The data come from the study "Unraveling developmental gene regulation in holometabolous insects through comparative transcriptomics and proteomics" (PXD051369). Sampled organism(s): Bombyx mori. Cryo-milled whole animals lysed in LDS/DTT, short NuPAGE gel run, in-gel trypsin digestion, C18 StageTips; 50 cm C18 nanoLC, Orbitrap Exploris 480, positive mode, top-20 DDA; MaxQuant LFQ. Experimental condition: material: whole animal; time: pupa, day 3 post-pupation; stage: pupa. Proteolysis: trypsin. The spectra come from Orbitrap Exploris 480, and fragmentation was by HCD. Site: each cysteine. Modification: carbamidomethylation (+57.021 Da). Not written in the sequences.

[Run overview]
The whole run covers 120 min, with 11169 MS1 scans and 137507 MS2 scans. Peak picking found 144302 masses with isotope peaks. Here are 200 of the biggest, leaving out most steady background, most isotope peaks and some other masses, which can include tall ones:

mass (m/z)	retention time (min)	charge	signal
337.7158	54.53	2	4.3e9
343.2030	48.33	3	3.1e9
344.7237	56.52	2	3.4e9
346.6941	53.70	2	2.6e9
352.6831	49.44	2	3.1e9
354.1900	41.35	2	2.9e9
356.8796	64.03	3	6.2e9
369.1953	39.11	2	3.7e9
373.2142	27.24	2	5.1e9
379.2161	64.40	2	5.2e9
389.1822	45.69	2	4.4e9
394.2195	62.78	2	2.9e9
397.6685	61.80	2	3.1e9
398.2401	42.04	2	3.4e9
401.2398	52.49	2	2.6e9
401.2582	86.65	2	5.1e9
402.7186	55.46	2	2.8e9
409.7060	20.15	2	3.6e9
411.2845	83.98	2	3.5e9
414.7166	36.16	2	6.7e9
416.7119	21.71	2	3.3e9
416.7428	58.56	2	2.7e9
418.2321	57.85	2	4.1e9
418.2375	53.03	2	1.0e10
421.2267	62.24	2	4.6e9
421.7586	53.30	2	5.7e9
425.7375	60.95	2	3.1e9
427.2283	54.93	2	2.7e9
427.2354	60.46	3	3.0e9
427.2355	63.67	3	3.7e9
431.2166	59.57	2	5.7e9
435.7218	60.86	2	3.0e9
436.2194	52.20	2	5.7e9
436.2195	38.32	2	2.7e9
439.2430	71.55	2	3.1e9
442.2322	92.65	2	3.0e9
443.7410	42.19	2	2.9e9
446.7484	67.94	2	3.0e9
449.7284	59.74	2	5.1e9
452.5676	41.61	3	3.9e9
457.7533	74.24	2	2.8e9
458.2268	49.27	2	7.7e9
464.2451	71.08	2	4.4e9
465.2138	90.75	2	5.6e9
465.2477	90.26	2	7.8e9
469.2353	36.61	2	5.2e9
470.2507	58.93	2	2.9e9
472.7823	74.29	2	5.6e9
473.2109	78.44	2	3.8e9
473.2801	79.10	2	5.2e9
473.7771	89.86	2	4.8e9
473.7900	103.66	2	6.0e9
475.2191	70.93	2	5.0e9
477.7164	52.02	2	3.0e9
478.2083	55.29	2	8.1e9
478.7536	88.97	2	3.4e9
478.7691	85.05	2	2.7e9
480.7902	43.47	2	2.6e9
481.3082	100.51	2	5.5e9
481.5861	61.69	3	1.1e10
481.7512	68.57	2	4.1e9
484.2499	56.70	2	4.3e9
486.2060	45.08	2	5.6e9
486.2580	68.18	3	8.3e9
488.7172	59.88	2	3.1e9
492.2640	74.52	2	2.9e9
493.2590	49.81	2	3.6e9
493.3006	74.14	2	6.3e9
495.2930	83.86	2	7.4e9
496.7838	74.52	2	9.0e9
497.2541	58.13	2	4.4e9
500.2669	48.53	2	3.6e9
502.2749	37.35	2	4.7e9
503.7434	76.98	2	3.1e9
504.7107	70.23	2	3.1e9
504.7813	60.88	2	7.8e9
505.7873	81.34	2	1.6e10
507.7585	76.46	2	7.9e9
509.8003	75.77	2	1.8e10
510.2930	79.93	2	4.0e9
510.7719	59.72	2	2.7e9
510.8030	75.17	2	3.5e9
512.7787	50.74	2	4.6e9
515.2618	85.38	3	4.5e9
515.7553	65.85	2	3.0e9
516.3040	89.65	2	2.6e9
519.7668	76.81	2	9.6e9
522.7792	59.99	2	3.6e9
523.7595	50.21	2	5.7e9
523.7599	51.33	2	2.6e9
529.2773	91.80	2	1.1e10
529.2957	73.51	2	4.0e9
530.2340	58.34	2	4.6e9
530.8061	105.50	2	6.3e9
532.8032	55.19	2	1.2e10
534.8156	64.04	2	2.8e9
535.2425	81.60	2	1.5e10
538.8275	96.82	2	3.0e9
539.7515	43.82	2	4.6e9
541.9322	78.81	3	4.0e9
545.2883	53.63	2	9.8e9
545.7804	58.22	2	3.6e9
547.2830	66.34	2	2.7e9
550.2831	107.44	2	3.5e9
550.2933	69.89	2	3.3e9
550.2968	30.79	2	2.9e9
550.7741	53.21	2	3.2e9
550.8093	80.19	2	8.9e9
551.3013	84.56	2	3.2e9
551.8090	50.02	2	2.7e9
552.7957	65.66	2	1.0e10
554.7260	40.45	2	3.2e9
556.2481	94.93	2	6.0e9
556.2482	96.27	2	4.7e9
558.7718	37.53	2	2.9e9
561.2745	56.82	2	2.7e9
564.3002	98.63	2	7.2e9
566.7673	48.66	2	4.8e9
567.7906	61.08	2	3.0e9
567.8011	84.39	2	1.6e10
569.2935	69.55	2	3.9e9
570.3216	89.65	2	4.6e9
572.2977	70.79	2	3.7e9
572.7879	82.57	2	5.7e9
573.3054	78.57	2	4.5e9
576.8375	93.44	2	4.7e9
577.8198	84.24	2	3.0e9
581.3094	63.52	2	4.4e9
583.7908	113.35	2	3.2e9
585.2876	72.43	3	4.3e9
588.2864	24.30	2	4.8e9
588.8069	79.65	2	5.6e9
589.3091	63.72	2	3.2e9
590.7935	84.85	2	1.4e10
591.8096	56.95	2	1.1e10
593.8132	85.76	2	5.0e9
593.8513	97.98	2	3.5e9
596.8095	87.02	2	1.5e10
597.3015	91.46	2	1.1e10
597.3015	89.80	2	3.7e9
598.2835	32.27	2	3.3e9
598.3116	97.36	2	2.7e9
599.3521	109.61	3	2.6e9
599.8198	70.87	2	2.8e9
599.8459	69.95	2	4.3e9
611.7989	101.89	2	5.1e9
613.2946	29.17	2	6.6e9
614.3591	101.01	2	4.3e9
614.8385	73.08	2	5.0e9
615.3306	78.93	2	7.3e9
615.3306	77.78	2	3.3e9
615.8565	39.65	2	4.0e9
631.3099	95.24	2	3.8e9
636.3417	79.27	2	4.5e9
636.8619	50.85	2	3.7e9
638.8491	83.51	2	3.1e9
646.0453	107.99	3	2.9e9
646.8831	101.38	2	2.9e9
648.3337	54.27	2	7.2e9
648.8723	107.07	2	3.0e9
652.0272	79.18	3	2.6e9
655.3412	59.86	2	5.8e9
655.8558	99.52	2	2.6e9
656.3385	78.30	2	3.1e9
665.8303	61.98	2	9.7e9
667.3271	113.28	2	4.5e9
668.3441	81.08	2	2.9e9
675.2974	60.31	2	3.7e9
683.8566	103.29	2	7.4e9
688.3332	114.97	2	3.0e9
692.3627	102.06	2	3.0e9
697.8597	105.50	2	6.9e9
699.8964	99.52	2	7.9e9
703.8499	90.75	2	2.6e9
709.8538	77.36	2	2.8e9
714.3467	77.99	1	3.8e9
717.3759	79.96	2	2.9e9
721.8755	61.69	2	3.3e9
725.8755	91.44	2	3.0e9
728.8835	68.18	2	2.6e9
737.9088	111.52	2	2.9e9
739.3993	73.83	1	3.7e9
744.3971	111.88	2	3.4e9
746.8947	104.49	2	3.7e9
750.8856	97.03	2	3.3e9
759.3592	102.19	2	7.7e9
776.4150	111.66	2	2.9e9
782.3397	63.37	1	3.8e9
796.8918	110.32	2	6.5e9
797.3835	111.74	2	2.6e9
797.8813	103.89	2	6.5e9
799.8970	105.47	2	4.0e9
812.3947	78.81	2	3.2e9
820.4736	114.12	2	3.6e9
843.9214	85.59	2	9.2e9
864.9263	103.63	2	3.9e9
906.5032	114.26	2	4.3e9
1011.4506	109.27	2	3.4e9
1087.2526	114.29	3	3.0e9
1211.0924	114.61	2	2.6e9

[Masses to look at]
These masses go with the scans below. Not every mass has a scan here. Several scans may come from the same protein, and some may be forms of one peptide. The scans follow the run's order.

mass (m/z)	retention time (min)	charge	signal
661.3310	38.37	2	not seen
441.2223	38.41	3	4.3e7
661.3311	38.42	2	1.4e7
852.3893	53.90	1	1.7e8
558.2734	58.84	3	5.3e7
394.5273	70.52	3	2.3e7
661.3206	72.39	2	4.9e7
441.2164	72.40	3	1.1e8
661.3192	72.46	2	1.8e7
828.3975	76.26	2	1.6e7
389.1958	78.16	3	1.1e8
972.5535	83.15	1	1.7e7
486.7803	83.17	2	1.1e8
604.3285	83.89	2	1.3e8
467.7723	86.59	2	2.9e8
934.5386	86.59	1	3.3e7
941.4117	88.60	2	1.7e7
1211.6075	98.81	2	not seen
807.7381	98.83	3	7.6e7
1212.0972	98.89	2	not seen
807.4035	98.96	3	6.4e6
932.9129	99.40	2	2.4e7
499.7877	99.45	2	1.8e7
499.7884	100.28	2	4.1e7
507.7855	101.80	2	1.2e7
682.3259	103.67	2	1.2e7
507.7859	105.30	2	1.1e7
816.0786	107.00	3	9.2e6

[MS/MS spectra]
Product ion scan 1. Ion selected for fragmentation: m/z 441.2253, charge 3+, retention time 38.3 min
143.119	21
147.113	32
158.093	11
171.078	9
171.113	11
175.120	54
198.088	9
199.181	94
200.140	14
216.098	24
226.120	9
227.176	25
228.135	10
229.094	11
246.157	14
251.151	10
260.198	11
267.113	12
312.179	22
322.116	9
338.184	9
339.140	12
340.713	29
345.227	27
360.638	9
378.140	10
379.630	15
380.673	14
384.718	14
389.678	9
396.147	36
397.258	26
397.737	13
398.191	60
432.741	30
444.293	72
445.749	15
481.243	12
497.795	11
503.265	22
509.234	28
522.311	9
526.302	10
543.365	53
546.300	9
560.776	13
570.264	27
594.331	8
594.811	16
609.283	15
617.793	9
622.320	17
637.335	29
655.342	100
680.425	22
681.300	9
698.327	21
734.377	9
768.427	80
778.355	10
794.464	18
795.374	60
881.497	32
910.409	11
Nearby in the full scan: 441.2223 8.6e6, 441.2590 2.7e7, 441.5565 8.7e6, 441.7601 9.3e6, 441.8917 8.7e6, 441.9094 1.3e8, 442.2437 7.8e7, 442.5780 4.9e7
Explained peaks:
y1: 175.120
y2: 312.179
y4: 570.264
y5: 698.327
y6: 795.374
y6^2+: 398.191
y7: 910.409
y1-17: 158.093
y5-17: 681.300
y6-17: 778.355
y6-17^2+: 389.678
b7-18: 734.377
Peptide: IQGLDPQEEHR
Confidence in the match: 90%
Source protein: Cameo1 (Cameo1, D2KXB2)
Probably mixed in: TNNLSNHVVVAR [z=3] - b2 216.098, y2 246.157, y3 345.227, y4 444.293, y5 543.365, y6 680.425, y7 794.464, y8 881.497

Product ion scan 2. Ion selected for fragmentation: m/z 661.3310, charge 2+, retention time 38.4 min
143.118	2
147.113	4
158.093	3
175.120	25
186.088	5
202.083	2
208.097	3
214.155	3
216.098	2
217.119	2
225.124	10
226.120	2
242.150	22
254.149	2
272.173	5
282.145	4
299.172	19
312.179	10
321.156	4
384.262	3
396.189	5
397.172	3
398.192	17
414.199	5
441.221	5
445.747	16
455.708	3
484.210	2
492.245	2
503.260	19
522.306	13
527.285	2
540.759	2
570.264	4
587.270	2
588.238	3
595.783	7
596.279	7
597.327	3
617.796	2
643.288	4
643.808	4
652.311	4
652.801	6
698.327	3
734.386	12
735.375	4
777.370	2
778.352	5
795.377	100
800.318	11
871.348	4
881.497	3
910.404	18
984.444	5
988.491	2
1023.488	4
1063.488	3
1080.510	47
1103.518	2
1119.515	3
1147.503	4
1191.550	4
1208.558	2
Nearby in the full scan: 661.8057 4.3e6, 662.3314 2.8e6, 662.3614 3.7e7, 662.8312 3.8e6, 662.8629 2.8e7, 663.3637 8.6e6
Same neutral mass as scan 1, in a different charge state and at about the same time. The peaks in common include scan 1's y1, y2, y4, y5, y6, y6^2+ and y7.
Explained peaks:
y1: 175.120
y2: 312.179
y3: 441.221
y4: 570.264
y5: 698.327
y6: 795.377
y6^2+: 398.192
y7: 910.404
y7^2+: 455.708
y8: 1023.488
y9: 1080.510
y9^2+: 540.759
y10: 1208.558
b2: 242.150
b3: 299.172
b5: 527.285
y1-17: 158.093
y6-18: 777.370
y6-17: 778.352
y9-17: 1063.488
y10-17: 1191.550
y10-18^2+: 595.783
y10-17^2+: 596.279
b2-17: 225.124
b3-17: 282.145
b7-18: 734.386
b7-17: 735.375
a2: 214.155
int. QG: 186.088
int. PQ: 226.120
int. QGLD: 414.199
Peptide: IQGLDPQEEHR
Confidence in the match: 99%
Source protein: Cameo1 (Cameo1, D2KXB2)

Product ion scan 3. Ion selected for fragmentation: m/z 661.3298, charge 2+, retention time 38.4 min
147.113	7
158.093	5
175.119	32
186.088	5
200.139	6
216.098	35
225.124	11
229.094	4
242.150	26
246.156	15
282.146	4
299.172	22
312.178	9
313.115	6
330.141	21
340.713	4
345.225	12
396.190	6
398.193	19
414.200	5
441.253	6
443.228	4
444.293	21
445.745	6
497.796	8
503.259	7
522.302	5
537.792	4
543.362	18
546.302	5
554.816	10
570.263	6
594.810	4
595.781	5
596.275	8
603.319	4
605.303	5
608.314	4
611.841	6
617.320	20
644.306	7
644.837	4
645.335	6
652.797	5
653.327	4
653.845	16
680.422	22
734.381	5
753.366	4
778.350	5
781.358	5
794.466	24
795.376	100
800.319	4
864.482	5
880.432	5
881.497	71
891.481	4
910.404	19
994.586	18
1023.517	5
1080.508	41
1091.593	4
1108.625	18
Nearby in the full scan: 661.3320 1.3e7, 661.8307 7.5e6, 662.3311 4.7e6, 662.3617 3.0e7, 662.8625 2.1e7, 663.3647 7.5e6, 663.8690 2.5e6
The same precursor as scan 2 and at about the same time. Shared peaks include that scan's b3, y1, y2, y4, y6, y6^2+, y7 and y9.
Explained peaks:
y1: 175.119
y2: 312.178
y4: 570.263
y6: 795.376
y6^2+: 398.193
y7: 910.404
y9: 1080.508
b2: 242.150
b3: 299.172
y1-17: 158.093
y6-17: 778.350
y10-18^2+: 595.781
y10-17^2+: 596.275
b2-17: 225.124
b3-17: 282.146
b7-18: 734.381
int. QGLD: 414.200
Peptide: IQGLDPQEEHR
Confidence in the match: 99%
Source protein: Cameo1 (Cameo1, D2KXB2)

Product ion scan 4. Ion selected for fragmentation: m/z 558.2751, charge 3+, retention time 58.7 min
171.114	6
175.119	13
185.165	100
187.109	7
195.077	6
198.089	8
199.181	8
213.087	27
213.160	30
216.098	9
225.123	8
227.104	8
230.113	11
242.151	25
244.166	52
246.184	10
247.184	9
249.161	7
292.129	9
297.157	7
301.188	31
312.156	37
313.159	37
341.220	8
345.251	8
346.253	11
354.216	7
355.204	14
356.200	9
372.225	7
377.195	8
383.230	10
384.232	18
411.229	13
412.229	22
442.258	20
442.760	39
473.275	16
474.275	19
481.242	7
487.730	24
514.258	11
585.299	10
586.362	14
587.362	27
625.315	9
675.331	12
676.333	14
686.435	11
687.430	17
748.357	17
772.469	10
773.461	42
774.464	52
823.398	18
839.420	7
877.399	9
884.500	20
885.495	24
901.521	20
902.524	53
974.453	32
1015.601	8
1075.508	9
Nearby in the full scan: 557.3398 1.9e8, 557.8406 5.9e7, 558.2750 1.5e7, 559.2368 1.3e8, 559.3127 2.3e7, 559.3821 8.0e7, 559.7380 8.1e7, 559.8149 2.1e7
Explained peaks:
y1: 175.119
y3: 377.195
y4: 514.258
y5: 585.299
y6: 748.357
y7: 877.399
y8: 974.453
y8^2+: 487.730
y9: 1075.508
b4-18: 481.242
a2: 230.113
Peptide: QELQVTPEYAHMAR
Confidence in the match: 85%
Source protein: Cameo1 (Cameo1, D2KXB2)

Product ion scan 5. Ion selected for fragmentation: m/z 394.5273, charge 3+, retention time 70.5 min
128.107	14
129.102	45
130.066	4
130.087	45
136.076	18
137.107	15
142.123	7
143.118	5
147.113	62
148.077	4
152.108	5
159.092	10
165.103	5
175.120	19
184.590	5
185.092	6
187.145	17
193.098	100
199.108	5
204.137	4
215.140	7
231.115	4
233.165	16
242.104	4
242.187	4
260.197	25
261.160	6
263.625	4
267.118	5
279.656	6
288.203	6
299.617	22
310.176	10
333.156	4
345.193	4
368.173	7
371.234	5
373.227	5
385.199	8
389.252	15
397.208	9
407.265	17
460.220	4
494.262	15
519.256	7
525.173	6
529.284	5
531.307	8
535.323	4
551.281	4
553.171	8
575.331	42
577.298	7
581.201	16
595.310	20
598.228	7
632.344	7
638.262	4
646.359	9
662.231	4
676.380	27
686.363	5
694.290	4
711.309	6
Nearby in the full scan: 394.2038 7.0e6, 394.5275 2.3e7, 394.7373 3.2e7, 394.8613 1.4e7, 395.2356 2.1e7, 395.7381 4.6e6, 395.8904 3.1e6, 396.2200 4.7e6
Explained peaks:
y1: 147.113
y2: 260.197
y3: 407.265
y3^2+: 204.137
b5: 662.231
y1-18: 129.102
y1-17: 130.087
y2-18: 242.187
b2-64: 231.115
b3-64: 368.173
b5-64: 598.228
b6-64: 711.309
a2: 267.118
Peptide: M(ox)FHDDLFLK
Confidence in the match: 95%
Source protein: Cameo1 (Cameo1, D2KXB2)

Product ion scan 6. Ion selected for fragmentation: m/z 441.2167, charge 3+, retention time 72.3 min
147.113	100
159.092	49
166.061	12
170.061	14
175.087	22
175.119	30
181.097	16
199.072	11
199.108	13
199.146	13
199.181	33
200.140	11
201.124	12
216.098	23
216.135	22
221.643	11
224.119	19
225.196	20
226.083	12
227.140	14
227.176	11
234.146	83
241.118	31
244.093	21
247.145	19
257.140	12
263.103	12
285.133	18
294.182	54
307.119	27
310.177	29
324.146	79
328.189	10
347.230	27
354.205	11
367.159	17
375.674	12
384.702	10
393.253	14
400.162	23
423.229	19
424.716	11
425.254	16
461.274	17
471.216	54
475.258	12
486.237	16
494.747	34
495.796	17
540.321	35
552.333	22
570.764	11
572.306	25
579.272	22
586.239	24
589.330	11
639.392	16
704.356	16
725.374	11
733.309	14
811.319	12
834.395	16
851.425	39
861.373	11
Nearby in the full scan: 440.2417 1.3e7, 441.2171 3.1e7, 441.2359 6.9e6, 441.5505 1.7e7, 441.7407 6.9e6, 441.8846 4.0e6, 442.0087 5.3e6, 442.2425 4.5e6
Explained peaks:
y1: 147.113
y2: 234.146
y3: 347.230
y4: 461.274
y5: 589.330
y6: 704.356
y7: 851.425
y8^2+: 494.747
b3: 471.216
b5: 733.309
b5^2+: 367.159
b6: 861.373
y2-18: 216.135
y5-17: 572.306
y7-17: 834.395
y8-17^2+: 486.237
int. HFD: 400.162
int. WHFD: 586.239
imm. W: 159.092
Peptide: FWHFDQNLSK
Confidence in the match: 99%
Source protein: Cameo1 (Cameo1, D2KXB2)

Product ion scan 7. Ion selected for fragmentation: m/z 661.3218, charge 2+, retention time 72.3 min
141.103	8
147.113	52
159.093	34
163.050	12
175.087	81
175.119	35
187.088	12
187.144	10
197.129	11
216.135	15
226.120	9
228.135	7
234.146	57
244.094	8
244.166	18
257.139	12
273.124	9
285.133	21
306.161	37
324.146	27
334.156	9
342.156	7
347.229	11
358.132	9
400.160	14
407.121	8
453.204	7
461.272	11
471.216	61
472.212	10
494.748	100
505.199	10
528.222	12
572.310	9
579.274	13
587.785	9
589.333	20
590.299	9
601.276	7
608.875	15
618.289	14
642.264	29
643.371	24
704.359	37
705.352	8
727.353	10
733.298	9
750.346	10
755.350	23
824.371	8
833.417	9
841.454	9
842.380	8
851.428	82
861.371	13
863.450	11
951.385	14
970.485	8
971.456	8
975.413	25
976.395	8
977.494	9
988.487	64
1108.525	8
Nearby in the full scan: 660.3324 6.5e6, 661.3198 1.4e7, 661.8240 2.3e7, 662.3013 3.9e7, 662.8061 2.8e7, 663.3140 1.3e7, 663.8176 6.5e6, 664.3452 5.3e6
Same neutral mass as scan 6, at another charge and at about the same time. Shared peaks include scan 6's y1, y2, y3, y4, y5, y6, y7 and y8^2+.
Explained peaks:
y1: 147.113
y2: 234.146
y3: 347.229
y4: 461.272
y5: 589.333
y6: 704.359
y7: 851.428
y8: 988.487
y8^2+: 494.748
y9^2+: 587.785
b2: 334.156
b3: 471.216
b4: 618.289
b6: 861.371
b7: 975.413
y2-18: 216.135
y5-17: 572.310
y7-18: 833.417
y8-18: 970.485
y8-17: 971.456
y9-17^2+: 579.274
b3-18: 453.204
a2: 306.161
int. NL: 228.135
int. DQ: 244.094
int. HF-28: 257.139
int. HF: 285.133
int. WH: 324.146
int. HFD: 400.160
int. HFDQ: 528.222
imm. W: 159.093
Peptide: FWHFDQNLSK
Confidence in the match: 99%
Source protein: Cameo1 (Cameo1, D2KXB2)

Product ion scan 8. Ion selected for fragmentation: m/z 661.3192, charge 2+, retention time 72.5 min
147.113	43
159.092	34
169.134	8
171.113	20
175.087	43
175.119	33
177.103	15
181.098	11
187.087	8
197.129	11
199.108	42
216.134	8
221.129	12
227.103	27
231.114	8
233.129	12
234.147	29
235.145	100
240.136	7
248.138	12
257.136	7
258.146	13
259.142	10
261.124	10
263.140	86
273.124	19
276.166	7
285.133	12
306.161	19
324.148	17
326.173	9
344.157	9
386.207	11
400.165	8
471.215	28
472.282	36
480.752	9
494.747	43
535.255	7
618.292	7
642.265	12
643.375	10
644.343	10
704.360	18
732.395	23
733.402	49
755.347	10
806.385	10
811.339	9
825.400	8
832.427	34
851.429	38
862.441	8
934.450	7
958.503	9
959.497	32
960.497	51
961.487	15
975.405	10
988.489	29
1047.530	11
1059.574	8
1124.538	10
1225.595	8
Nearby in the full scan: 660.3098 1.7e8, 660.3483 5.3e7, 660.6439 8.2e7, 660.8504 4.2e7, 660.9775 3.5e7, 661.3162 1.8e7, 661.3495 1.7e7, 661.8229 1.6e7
Same neutral mass as scan 6, at another charge and at about the same time. The peaks in common include that scan's b3, y1, y2, y6, y7 and y8^2+.
Explained peaks:
y1: 147.113
y2: 234.147
y6: 704.360
y7: 851.429
y8: 988.489
y8^2+: 494.747
b3: 471.215
b7: 975.405
y2-18: 216.134
a2: 306.161
int. HFD: 400.165
imm. W: 159.092
Peptide: FWHFDQNLSK
Confidence in the match: 99%
Source protein: Cameo1 (Cameo1, D2KXB2)

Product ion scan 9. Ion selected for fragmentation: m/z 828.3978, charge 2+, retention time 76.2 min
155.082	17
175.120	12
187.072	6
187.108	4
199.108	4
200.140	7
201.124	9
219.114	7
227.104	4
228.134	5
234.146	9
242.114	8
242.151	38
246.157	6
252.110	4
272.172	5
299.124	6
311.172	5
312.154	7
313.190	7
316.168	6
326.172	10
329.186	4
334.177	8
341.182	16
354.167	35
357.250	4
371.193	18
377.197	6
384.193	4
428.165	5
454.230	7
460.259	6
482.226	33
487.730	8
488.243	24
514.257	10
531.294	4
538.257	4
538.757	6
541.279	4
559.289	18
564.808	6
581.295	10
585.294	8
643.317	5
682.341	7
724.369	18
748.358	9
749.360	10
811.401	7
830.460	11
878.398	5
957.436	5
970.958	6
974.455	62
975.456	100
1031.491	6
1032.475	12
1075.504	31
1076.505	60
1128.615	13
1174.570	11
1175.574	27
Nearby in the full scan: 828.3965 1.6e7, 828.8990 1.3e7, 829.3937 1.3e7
Compared with scan 4, this peptide measures about 17.02 Da lighter. Recurring here: that scan's y1, y3, y4, y5, y6, y8, y8^2+ and y9.
Explained peaks:
y1: 175.120
y2: 246.157
y3: 377.197
y4: 514.257
y5: 585.294
y6: 748.358
y8: 974.455
y8^2+: 487.730
y9: 1075.504
y9^2+: 538.257
y10: 1174.570
b3: 354.167
b4: 482.226
b5: 581.295
b6: 682.341
y8-17: 957.436
a3: 326.172
a4: 454.230
int. ELQ: 371.193
Peptide: (pyro)-QELQVTPEYAHMAR
Confidence in the match: 99%
Source protein: Cameo1 (Cameo1, D2KXB2)

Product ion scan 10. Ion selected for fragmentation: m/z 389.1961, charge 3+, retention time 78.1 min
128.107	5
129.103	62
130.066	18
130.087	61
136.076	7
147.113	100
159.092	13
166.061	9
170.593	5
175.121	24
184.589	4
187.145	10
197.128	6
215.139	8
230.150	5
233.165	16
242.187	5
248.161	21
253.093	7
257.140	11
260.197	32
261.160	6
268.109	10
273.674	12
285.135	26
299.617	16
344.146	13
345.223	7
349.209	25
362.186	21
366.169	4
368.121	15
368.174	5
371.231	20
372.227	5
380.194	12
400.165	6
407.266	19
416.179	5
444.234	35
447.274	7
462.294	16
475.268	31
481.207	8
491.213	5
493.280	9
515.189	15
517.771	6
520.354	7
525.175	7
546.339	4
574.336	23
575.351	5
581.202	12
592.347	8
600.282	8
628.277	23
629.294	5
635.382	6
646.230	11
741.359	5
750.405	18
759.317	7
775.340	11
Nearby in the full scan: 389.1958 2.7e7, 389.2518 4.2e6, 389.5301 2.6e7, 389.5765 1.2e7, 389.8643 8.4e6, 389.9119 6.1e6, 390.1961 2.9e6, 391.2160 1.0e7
Compared with scan 5, the neutral mass is about 15.99 Da lighter. The peaks in common include scan 5's y1, y2 and y3. Moved by the same mass: that scan's b5 to 646.230.
Explained peaks:
y1: 147.113
y2: 260.197
y3: 407.266
y4: 520.354
y5: 635.382
y6: 750.405
y7^2+: 444.234
y8^2+: 517.771
b3: 416.179
b5: 646.230
b6: 759.317
y1-18: 129.103
y1-17: 130.087
y2-18: 242.187
int. DDL: 344.146
int. HDD: 368.121
int. FHD: 400.165
int. HDDL: 481.207
int. DDLF: 491.213
int. FHDD: 515.189
Peptide: MFHDDLFLK
Confidence in the match: 99%
Source protein: Cameo1 (Cameo1, D2KXB2)

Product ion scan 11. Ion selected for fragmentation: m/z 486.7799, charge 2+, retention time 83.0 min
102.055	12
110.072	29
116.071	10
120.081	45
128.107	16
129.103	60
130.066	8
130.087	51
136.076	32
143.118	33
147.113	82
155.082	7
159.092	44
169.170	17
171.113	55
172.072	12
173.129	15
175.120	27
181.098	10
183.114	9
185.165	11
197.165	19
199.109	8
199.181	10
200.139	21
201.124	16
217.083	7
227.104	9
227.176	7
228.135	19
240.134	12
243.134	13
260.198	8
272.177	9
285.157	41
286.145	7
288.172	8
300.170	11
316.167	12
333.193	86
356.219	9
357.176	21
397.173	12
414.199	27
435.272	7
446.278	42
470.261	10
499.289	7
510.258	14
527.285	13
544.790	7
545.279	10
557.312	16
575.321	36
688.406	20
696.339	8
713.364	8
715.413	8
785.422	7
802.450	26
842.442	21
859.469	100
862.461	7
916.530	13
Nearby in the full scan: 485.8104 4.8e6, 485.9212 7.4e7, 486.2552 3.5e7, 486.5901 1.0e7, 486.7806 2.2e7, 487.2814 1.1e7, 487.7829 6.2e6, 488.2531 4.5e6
Explained peaks:
y1: 147.113
y2: 333.193
y3: 446.278
y4: 575.321
y5: 688.406
y6: 802.450
y7: 859.469
b2: 171.113
b3: 285.157
b5: 527.285
y1-18: 129.103
y1-17: 130.087
y2-17: 316.167
y4-18: 557.312
y6-17: 785.422
y7-17: 842.442
b5-17: 510.258
a2: 143.118
a5: 499.289
int. GN: 172.072
int. NI-28: 200.139
int. NI: 228.135
int. IE: 243.134
int. LW-28: 272.177
int. LW: 300.170
int. IEL: 356.219
int. NIE: 357.176
int. GNIE: 414.199
int. NIEL: 470.261
imm. E: 102.055
imm. W: 159.092
Peptide: LGNIELWK
Confidence in the match: 99%
Source protein: Cameo1 (Cameo1, D2KXB2)

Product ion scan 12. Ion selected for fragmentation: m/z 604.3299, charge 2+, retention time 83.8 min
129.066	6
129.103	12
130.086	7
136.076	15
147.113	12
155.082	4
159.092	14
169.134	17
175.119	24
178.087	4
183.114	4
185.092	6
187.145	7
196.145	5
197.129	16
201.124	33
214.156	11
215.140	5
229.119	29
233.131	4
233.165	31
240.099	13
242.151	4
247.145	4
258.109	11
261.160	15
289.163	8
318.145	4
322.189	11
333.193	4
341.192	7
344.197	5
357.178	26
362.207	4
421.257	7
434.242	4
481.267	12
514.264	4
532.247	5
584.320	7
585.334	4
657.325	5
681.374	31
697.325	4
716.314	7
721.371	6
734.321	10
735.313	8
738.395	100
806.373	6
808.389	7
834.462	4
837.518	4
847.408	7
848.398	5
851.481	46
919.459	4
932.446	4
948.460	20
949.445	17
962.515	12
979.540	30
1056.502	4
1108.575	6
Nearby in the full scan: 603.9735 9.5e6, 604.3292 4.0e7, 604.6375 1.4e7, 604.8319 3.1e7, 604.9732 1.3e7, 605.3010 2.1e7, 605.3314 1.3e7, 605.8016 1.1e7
Explained peaks:
y1: 175.119
y2: 322.189
y3: 421.257
y4: 584.320
y5: 681.374
y5^2+: 341.192
y6: 738.395
y7: 851.481
y8: 979.540
y9: 1108.575
b2: 229.119
b3: 357.178
y6-17: 721.371
y7-17: 834.462
y8-17: 962.515
a2: 201.124
int. GP: 155.082
int. QL-28: 214.156
int. EQ-18: 240.099
int. QL: 242.151
int. VF: 247.145
int. EQ: 258.109
int. GPY: 318.145
imm. Y: 136.076
Peptide: VEQLGPYVFR
Confidence in the match: 99%
Source protein: Cameo1 (Cameo1, D2KXB2)

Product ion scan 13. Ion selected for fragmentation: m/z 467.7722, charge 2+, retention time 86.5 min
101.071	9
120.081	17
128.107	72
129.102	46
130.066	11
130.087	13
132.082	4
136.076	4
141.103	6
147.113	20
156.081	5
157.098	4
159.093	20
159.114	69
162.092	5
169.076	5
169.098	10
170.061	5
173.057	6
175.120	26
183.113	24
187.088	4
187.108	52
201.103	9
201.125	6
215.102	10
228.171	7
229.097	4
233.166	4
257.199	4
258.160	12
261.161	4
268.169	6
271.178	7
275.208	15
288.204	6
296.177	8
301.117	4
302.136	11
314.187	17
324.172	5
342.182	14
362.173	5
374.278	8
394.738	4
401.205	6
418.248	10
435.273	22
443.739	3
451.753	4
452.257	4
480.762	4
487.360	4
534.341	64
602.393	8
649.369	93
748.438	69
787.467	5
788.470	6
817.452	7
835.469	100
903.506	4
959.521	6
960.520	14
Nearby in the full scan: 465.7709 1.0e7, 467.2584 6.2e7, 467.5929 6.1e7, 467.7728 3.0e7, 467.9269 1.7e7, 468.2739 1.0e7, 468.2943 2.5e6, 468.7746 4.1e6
Explained peaks:
y1: 175.120
y2: 288.204
y3: 435.273
y4: 534.341
y5: 649.369
y6: 748.438
y7: 835.469
b2: 187.108
b4: 401.205
y2-17: 271.178
y3-17: 418.248
y7-18: 817.452
b2-18: 169.098
b3-18: 268.169
a2: 159.114
int. VD: 215.102
int. FL-28: 233.166
int. FL: 261.161
int. SVD: 302.136
int. DVF: 362.173
imm. F: 120.081
Peptide: VSVDVFLR
Confidence in the match: 99%
Source protein: Cameo1 (Cameo1, D2KXB2)

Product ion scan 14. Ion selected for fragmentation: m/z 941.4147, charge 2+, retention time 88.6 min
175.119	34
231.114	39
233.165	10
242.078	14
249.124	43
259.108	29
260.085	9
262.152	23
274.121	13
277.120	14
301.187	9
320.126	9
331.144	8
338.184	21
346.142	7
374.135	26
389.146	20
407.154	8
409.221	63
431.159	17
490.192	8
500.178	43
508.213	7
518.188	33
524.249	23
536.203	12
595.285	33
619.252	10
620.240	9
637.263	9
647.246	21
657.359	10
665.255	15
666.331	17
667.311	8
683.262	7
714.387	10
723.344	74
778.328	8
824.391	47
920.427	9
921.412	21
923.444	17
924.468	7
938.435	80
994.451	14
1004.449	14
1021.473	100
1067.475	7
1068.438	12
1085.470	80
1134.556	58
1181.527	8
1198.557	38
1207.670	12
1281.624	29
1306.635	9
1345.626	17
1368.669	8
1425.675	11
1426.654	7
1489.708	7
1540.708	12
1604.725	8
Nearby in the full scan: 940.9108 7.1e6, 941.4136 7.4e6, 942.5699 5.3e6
Explained peaks:
y1: 175.119
y2: 262.152
y3: 409.221
y4: 524.249
y5: 595.285
y7: 723.344
y8: 824.391
y9: 938.435
y10: 1085.470
y11: 1198.557
y12: 1345.626
b2: 277.120
b5: 536.203
b6: 683.262
y9-18: 920.427
y9-17: 921.412
y10-64: 1021.473
y10-17: 1068.438
y11-64: 1134.556
y11-17: 1181.527
y12-64: 1281.624
y13-64: 1368.669
y14-64: 1425.675
y15-64: 1540.708
b2-18: 259.108
b3-18: 374.135
b4-18: 431.159
b5-18: 518.188
b6-18: 665.255
a2: 249.124
int. FDG: 320.126
Peptide: EFDGSFIM(ox)NTGAADFSR as its M+1 isotope
Confidence in the match: 99%
Source protein: Cameo1 (Cameo1, D2KXB2)

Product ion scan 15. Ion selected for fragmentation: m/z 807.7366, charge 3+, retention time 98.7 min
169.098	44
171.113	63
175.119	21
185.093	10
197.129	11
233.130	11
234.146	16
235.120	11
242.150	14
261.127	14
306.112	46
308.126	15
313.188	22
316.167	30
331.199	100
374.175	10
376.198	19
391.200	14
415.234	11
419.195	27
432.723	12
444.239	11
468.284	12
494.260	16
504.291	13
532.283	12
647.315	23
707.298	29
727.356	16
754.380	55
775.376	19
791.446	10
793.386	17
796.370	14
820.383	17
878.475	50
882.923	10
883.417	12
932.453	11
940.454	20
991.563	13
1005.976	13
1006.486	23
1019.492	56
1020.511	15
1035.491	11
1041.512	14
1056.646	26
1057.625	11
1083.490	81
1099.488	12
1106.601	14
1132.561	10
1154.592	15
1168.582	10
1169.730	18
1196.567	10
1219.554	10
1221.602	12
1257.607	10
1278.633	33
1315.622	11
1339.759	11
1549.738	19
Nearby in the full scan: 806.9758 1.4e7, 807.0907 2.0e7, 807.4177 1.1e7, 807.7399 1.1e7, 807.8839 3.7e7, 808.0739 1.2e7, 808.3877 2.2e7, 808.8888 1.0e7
Explained peaks:
y2: 234.146
y3: 331.199
y4: 494.260
y6: 754.380
y8: 940.454
y11: 1315.622
y13: 1549.738
y13^2+: 775.376
y15^2+: 882.923
y16^2+: 932.453
y17^2+: 1005.976
y18^2+: 1041.512
b2: 171.113
b3: 242.150
y3-18: 313.188
int. PAF: 316.167
int. PAFV: 415.234
y15^2+ 13C: 883.417
y17^2+ 13C: 1006.486
Peptide: LGAPAFVSQPHFLDADPYYPSK as its M+1 isotope
Confidence in the match: 99%
Source protein: Cameo1 (Cameo1, D2KXB2)

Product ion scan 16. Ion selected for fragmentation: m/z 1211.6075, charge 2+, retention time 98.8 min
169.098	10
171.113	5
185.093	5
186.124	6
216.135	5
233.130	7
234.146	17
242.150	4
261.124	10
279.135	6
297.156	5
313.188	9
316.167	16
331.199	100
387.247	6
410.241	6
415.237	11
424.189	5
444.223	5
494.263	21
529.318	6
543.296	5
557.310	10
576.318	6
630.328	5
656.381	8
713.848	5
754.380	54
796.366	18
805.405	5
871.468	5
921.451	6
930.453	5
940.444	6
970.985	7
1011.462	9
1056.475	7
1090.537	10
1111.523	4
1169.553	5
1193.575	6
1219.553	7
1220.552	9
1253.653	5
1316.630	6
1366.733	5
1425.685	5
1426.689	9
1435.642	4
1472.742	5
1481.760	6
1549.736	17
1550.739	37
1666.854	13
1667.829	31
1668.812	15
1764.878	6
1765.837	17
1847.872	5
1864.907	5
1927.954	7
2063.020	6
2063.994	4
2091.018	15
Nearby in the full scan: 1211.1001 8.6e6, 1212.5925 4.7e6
Explained peaks:
y2: 234.146
y3: 331.199
y4: 494.263
y6: 754.380
y8: 940.444
y13: 1549.736
y15: 1765.837
y16: 1864.907
y19^2+: 1090.537
b2: 171.113
b3: 242.150
b5: 410.241
b6: 557.310
b7: 656.381
b12: 1253.653
b13: 1366.733
b14: 1481.760
b16: 1667.829
b17: 1764.878
b18: 1927.954
b19: 2091.018
y2-18: 216.135
y3-18: 313.188
y12-17: 1435.642
y16-17: 1847.872
a6: 529.318
int. AP: 169.098
int. PS: 185.093
int. PY-28: 233.130
int. PY: 261.124
int. GAPA: 297.156
int. PAF: 316.167
int. PAFV: 415.237
int. PYY: 424.189
y13 13C: 1550.739
Peptide: LGAPAFVSQ(deam)PHFLDADPYYPSK as its M+1 isotope
Confidence in the match: 85%
Source protein: Cameo1 (Cameo1, D2KXB2)

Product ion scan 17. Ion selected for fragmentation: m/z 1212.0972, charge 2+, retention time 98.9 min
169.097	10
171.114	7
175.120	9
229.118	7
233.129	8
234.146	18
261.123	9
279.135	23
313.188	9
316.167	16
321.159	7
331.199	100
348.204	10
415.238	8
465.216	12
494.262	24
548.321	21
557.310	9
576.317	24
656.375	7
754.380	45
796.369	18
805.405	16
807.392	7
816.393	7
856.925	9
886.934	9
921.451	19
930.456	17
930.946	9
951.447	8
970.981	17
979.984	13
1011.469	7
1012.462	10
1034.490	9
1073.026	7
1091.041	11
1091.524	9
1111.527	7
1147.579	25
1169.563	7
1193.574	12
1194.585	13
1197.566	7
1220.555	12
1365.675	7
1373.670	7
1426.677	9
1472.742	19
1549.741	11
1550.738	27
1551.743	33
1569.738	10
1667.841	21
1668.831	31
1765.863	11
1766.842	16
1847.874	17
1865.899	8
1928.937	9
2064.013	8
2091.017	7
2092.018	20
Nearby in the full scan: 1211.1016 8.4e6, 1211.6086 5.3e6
Explained peaks:
y2: 234.146
y3: 331.199
y4: 494.262
y6: 754.380
y13: 1549.741
b2: 171.114
b6: 557.310
b7: 656.375
b19: 2091.017
y3-18: 313.188
y16-17: 1847.874
int. PAF: 316.167
int. PAFV: 415.238
y13 13C: 1550.738
y13 13C2: 1551.743
b19 13C: 2092.018
Peptide: LGAPAFVSQ(deam)PHFLDADPYYPSK as its M+2 isotope
Confidence in the match: 80%
Also possible: LGAPAFVSQPHFLDADPYYPSK as its M+3 isotope (10%)
The 1 Da shift has two readings: isotope or deamidation.
Source protein: Cameo1 (Cameo1, D2KXB2)

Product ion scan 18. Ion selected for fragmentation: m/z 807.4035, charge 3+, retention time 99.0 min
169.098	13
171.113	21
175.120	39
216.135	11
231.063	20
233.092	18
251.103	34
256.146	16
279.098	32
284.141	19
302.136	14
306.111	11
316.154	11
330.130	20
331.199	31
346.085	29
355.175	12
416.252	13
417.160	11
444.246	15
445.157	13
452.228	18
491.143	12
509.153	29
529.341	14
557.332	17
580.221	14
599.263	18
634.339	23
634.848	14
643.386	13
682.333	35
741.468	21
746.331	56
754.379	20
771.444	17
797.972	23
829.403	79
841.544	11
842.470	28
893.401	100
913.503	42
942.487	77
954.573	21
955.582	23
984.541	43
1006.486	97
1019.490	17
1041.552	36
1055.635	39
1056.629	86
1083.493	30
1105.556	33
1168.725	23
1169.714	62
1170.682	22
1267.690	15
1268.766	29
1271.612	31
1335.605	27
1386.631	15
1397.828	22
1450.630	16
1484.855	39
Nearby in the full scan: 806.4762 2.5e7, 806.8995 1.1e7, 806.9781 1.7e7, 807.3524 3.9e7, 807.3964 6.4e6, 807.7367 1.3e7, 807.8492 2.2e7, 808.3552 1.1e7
Explained peaks:
y3: 331.199
y6: 754.379
b2: 171.113
y2-18: 216.135
Peptide: LGAPAFVSQPHFLDADPYYPSK
Confidence in the match: 30%
Source protein: Cameo1 (Cameo1, D2KXB2), if the peptide is right

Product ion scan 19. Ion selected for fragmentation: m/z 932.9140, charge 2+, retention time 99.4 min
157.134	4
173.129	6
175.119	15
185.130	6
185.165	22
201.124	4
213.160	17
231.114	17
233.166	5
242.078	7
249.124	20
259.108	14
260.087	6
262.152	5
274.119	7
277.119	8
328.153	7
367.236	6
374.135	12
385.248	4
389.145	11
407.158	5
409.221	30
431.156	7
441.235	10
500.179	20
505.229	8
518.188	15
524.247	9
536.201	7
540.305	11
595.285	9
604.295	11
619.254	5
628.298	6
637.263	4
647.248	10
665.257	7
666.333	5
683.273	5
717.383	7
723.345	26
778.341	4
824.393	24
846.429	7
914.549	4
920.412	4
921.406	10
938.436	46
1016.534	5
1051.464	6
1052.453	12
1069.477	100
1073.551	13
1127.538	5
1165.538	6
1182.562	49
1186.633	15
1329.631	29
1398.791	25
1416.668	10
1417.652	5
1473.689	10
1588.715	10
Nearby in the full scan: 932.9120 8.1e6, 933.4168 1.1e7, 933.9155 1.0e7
Explained peaks:
y1: 175.119
y2: 262.152
y3: 409.221
y4: 524.247
y5: 595.285
y7: 723.345
y8: 824.393
y9: 938.436
y10: 1069.477
y11: 1182.562
y12: 1329.631
y13: 1416.668
y14: 1473.689
y15: 1588.715
b2: 277.119
b5: 536.201
b6: 683.273
y9-17: 921.406
y10-18: 1051.464
y10-17: 1052.453
y11-17: 1165.538
b2-18: 259.108
b3-18: 374.135
b4-18: 431.156
b5-18: 518.188
b6-18: 665.257
b7-18: 778.341
a2: 249.124
int. DGS-18: 242.078
int. DGS: 260.087
int. FDGS: 407.158
Peptide: EFDGSFIMNTGAADFSR
Confidence in the match: 99%
Source protein: Cameo1 (Cameo1, D2KXB2)

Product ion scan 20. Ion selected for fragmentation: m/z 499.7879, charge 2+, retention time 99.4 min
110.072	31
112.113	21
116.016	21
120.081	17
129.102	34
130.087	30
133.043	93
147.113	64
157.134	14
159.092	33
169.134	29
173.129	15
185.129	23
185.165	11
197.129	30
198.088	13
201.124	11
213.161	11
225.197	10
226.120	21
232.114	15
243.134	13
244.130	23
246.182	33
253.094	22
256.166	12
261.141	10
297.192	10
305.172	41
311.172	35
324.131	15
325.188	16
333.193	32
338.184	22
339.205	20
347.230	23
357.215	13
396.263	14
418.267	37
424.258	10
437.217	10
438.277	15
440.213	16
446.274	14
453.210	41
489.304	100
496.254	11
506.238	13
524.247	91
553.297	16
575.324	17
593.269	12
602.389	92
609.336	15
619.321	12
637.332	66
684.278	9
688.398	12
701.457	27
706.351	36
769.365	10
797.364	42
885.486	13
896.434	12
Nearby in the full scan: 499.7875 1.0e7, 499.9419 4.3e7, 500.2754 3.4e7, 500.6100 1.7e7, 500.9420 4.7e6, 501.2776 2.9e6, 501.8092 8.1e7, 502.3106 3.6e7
Against scan 11, this peptide measures about 26.02 Da heavier. Recurring here: that scan's y1, y2, y3, y4 and y5. Moved by the same mass: scan 11's b2 to 197.129, b3 to 311.172, b5 to 553.297.
Explained peaks:
y1: 147.113
y2: 333.193
y3: 446.274
y4: 575.324
y5: 688.398
b2: 197.129
b3: 311.172
b4: 424.258
b5: 553.297
y1-18: 129.102
y1-17: 130.087
a1: 112.113
a2: 169.134
a4: 396.263
imm. W: 159.092
Peptide: (+26)-LGNIELWK
Confidence in the match: 75%
Source protein: Cameo1 (Cameo1, D2KXB2), if the peptide is right

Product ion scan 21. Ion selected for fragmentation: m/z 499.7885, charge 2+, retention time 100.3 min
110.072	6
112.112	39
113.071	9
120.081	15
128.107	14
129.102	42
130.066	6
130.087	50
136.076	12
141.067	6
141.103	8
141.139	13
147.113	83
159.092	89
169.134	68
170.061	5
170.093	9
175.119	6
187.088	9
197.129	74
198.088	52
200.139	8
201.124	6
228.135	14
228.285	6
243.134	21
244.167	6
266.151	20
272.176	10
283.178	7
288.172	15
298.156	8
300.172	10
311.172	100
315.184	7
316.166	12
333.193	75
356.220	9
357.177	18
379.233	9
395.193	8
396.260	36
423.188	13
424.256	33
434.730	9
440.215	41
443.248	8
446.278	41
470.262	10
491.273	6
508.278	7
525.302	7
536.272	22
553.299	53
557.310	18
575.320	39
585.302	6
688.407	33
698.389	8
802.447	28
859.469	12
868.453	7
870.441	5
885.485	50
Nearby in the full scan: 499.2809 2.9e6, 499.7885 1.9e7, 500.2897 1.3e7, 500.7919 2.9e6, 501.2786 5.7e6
Compared with scan 11, this peptide measures about 26.02 Da heavier. Recurring here: scan 11's y1, y2, y3, y4, y5, y6 and y7. Shifted by that mass: scan 11's b2 to 197.129, b3 to 311.172, b5 to 553.299.
Explained peaks:
y1: 147.113
y2: 333.193
y3: 446.278
y4: 575.320
y5: 688.407
y6: 802.447
y7: 859.469
b2: 197.129
b3: 311.172
b4: 424.256
b5: 553.299
y1-18: 129.102
y1-17: 130.087
y2-18: 315.184
y2-17: 316.166
y4-18: 557.310
b5-17: 536.272
a1: 112.112
a2: 169.134
a3: 283.178
a4: 396.260
a5: 525.302
precursor-17^2+: 491.273
int. NI-28: 200.139
int. NI: 228.135
int. IE: 243.134
int. LW-28: 272.176
int. LW: 300.172
int. IEL: 356.220
int. NIE: 357.177
int. NIEL: 470.262
imm. W: 159.092
Peptide: (+26)-LGNIELWK
Confidence in the match: 70%
Source protein: Cameo1 (Cameo1, D2KXB2), if the peptide is right

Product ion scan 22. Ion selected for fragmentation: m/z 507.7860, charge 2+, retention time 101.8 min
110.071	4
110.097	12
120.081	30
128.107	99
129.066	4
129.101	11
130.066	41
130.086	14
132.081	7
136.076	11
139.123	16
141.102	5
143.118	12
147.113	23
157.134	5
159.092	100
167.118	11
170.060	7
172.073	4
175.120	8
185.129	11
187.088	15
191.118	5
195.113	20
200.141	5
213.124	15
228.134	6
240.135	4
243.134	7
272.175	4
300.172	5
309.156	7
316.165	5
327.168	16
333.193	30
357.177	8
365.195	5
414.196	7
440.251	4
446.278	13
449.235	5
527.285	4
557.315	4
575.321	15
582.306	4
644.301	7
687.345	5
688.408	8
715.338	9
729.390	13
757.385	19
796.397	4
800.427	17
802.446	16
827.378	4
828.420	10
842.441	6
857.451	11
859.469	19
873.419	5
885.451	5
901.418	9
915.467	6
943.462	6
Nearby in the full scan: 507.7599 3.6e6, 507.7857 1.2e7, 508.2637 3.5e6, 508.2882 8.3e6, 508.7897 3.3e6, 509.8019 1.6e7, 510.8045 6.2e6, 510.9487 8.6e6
Against scan 11, the neutral mass is about 42.01 Da heavier. The peaks in common include that scan's y1, y2, y3, y4, y5, y6 and y7. Shifted by that mass: scan 11's b2 to 213.124, b3 to 327.168.
Explained peaks:
y1: 147.113
y2: 333.193
y3: 446.278
y4: 575.321
y5: 688.408
y6: 802.446
y7: 859.469
b2: 213.124
b3: 327.168
b4: 440.251
y1-18: 129.101
y1-17: 130.086
y2-17: 316.165
y4-18: 557.315
y7-17: 842.441
b2-18: 195.113
b3-18: 309.156
a1: 128.107
a2: 185.129
int. GN: 172.073
int. NI-28: 200.141
int. NI: 228.134
int. IE: 243.134
int. LW-28: 272.175
int. LW: 300.172
int. NIE: 357.177
int. GNIE: 414.196
imm. W: 159.092
Peptide: (ac)-LGNIELWK
Confidence in the match: 85%
Source protein: Cameo1 (Cameo1, D2KXB2)

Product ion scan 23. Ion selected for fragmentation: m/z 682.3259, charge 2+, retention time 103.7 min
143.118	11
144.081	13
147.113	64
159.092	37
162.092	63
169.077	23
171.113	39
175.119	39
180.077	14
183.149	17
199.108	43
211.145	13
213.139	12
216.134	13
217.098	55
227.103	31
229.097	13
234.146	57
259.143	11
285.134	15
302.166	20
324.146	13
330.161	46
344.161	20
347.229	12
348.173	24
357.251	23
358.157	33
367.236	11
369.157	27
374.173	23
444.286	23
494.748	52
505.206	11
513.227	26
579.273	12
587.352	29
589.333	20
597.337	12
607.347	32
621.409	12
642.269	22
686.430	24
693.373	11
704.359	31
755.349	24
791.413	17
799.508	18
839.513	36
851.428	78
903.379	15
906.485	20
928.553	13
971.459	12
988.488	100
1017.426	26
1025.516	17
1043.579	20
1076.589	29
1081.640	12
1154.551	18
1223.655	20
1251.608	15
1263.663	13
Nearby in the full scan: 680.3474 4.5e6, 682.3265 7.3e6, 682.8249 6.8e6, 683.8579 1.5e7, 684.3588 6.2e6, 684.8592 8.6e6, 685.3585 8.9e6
Relative to scan 7, this peptide measures about 42.01 Da heavier. Recurring here: that scan's y1, y2, y3, y5, y6, y7, y8 and y8^2+. Moved by the same mass: scan 7's b3 to 513.227, b6 to 903.379, b7 to 1017.426.
Explained peaks:
y1: 147.113
y2: 234.146
y3: 347.229
y5: 589.333
y6: 704.359
y7: 851.428
y8: 988.488
y8^2+: 494.748
b3: 513.227
b6: 903.379
b7: 1017.426
y2-18: 216.134
y8-17: 971.459
y9-17^2+: 579.273
b2-18: 358.157
a1: 162.092
a2: 348.173
int. HF: 285.134
int. WH: 324.146
int. FDQN: 505.206
imm. W: 159.092
Peptide: (ac)-FWHFDQNLSK
Confidence in the match: 80%
Source protein: Cameo1 (Cameo1, D2KXB2), if the peptide is right

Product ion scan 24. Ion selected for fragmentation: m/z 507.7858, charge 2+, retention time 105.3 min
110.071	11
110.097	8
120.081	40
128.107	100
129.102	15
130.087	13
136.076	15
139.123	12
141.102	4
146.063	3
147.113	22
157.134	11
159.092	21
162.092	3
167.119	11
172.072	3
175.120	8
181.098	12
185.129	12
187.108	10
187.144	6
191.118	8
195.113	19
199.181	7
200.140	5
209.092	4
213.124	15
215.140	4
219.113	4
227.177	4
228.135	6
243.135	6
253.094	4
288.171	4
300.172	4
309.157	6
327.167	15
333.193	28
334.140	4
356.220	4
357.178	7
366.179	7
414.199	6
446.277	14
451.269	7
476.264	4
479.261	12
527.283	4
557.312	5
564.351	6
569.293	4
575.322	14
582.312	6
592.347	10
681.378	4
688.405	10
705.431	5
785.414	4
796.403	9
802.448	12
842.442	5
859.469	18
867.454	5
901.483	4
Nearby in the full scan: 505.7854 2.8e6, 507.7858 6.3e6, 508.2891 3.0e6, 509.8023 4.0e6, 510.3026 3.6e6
The same precursor as scan 22, but 4 min later. Shared peaks include scan 22's b3, y1, y2, y3, y4, y5, y6 and y7.
Explained peaks:
y1: 147.113
y2: 333.193
y3: 446.277
y4: 575.322
y5: 688.405
y6: 802.448
y7: 859.469
b2: 213.124
b3: 327.167
b5: 569.293
y1-18: 129.102
y1-17: 130.087
y4-18: 557.312
y6-17: 785.414
y7-17: 842.442
b2-18: 195.113
b3-18: 309.157
a1: 128.107
a2: 185.129
int. GN: 172.072
int. NI-28: 200.140
int. IE-28: 215.140
int. NI: 228.135
int. IE: 243.135
int. LW: 300.172
int. IEL: 356.220
int. NIE: 357.178
int. GNIE: 414.199
imm. W: 159.092
Peptide: (ac)-LGNIELWK
Confidence in the match: 85%
Source protein: Cameo1 (Cameo1, D2KXB2)

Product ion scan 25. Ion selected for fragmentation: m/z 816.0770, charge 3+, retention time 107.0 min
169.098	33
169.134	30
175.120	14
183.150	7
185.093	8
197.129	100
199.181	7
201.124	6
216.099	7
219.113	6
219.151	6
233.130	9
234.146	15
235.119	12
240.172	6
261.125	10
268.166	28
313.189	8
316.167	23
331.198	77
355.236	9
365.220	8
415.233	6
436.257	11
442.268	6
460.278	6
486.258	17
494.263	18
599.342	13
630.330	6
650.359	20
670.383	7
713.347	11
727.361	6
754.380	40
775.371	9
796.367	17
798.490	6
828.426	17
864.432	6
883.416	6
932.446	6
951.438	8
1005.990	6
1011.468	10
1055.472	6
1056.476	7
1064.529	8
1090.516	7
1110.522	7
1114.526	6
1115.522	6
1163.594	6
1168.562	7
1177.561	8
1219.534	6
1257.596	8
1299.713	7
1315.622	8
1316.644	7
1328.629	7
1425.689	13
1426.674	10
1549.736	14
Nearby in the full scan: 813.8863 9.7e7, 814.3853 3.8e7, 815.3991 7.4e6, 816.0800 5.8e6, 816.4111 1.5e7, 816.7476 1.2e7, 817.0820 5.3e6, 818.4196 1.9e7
Explained peaks:
y2: 234.146
y3: 331.198
y4: 494.263
y6: 754.380
y9: 1055.472
y10: 1168.562
y11: 1315.622
y13: 1549.736
y13^2+: 775.371
y16^2+: 932.446
y17^2+: 1005.990
b2: 197.129
b3: 268.166
b4: 365.220
b5: 436.257
y3-18: 313.189
a2: 169.134
a3: 240.172
int. AP: 169.098
int. PS: 185.093
int. SQ: 216.099
int. AF: 219.113
int. PY-28: 233.130
int. PH: 235.119
int. PY: 261.125
int. PAF: 316.167
int. PAFV: 415.233
int. PAFVSQ: 630.330
y9 13C: 1056.476
Peptide: (+26)-LGAPAFVSQPHFLDADPYYPSK
Confidence in the match: 85%
Source protein: Cameo1 (Cameo1, D2KXB2)

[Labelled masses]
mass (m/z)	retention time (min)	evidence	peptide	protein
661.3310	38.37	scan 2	IQGLDPQEEHR	Cameo1
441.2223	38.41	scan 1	IQGLDPQEEHR	Cameo1
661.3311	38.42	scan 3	IQGLDPQEEHR	Cameo1
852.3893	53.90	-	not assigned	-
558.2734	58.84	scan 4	QELQVTPEYAHMAR	Cameo1
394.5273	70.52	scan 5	M(ox)FHDDLFLK	Cameo1
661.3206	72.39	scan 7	FWHFDQNLSK	Cameo1
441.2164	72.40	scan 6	FWHFDQNLSK	Cameo1
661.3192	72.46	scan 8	FWHFDQNLSK	Cameo1
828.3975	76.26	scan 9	(pyro)-QELQVTPEYAHMAR	Cameo1
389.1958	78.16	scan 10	MFHDDLFLK	Cameo1
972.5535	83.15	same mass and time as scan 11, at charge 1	LGNIELWK	Cameo1
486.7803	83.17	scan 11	LGNIELWK	Cameo1
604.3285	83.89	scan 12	VEQLGPYVFR	Cameo1
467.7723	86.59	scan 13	VSVDVFLR	Cameo1
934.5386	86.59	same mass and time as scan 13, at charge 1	VSVDVFLR	Cameo1
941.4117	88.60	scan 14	EFDGSFIM(ox)NTGAADFSR as its M+1 isotope	Cameo1
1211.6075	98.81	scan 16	LGAPAFVSQ(deam)PHFLDADPYYPSK as its M+1 isotope	Cameo1
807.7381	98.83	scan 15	LGAPAFVSQPHFLDADPYYPSK as its M+1 isotope	Cameo1
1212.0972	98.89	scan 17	LGAPAFVSQ(deam)PHFLDADPYYPSK as its M+2 isotope (uncertain)	Cameo1
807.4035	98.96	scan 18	LGAPAFVSQPHFLDADPYYPSK (only a guess)	Cameo1, if the peptide is right
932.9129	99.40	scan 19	EFDGSFIMNTGAADFSR	Cameo1
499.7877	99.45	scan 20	(+26)-LGNIELWK (uncertain)	Cameo1, if the peptide is right
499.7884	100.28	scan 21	(+26)-LGNIELWK (uncertain)	Cameo1, if the peptide is right
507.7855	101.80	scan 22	(ac)-LGNIELWK	Cameo1
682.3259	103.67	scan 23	(ac)-FWHFDQNLSK (uncertain)	Cameo1, if the peptide is right
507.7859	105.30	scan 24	(ac)-LGNIELWK	Cameo1
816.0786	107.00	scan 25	(+26)-LGAPAFVSQPHFLDADPYYPSK	Cameo1

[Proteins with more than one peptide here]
- Scans 1, 2, 3, 4, 5, 6, 7, 8, 9, 10, 11, 12, 13, 14, 15, 16, 17, 19, 22, 24 and 25: 9 peptides of Cameo1 (Cameo1, D2KXB2). These scans cover residues 87-96, 119-128, 158-174, 219-243, 344-376 and 427-440 of its 495 residues. Scans 18, 20, 21 and 23 may belong here too.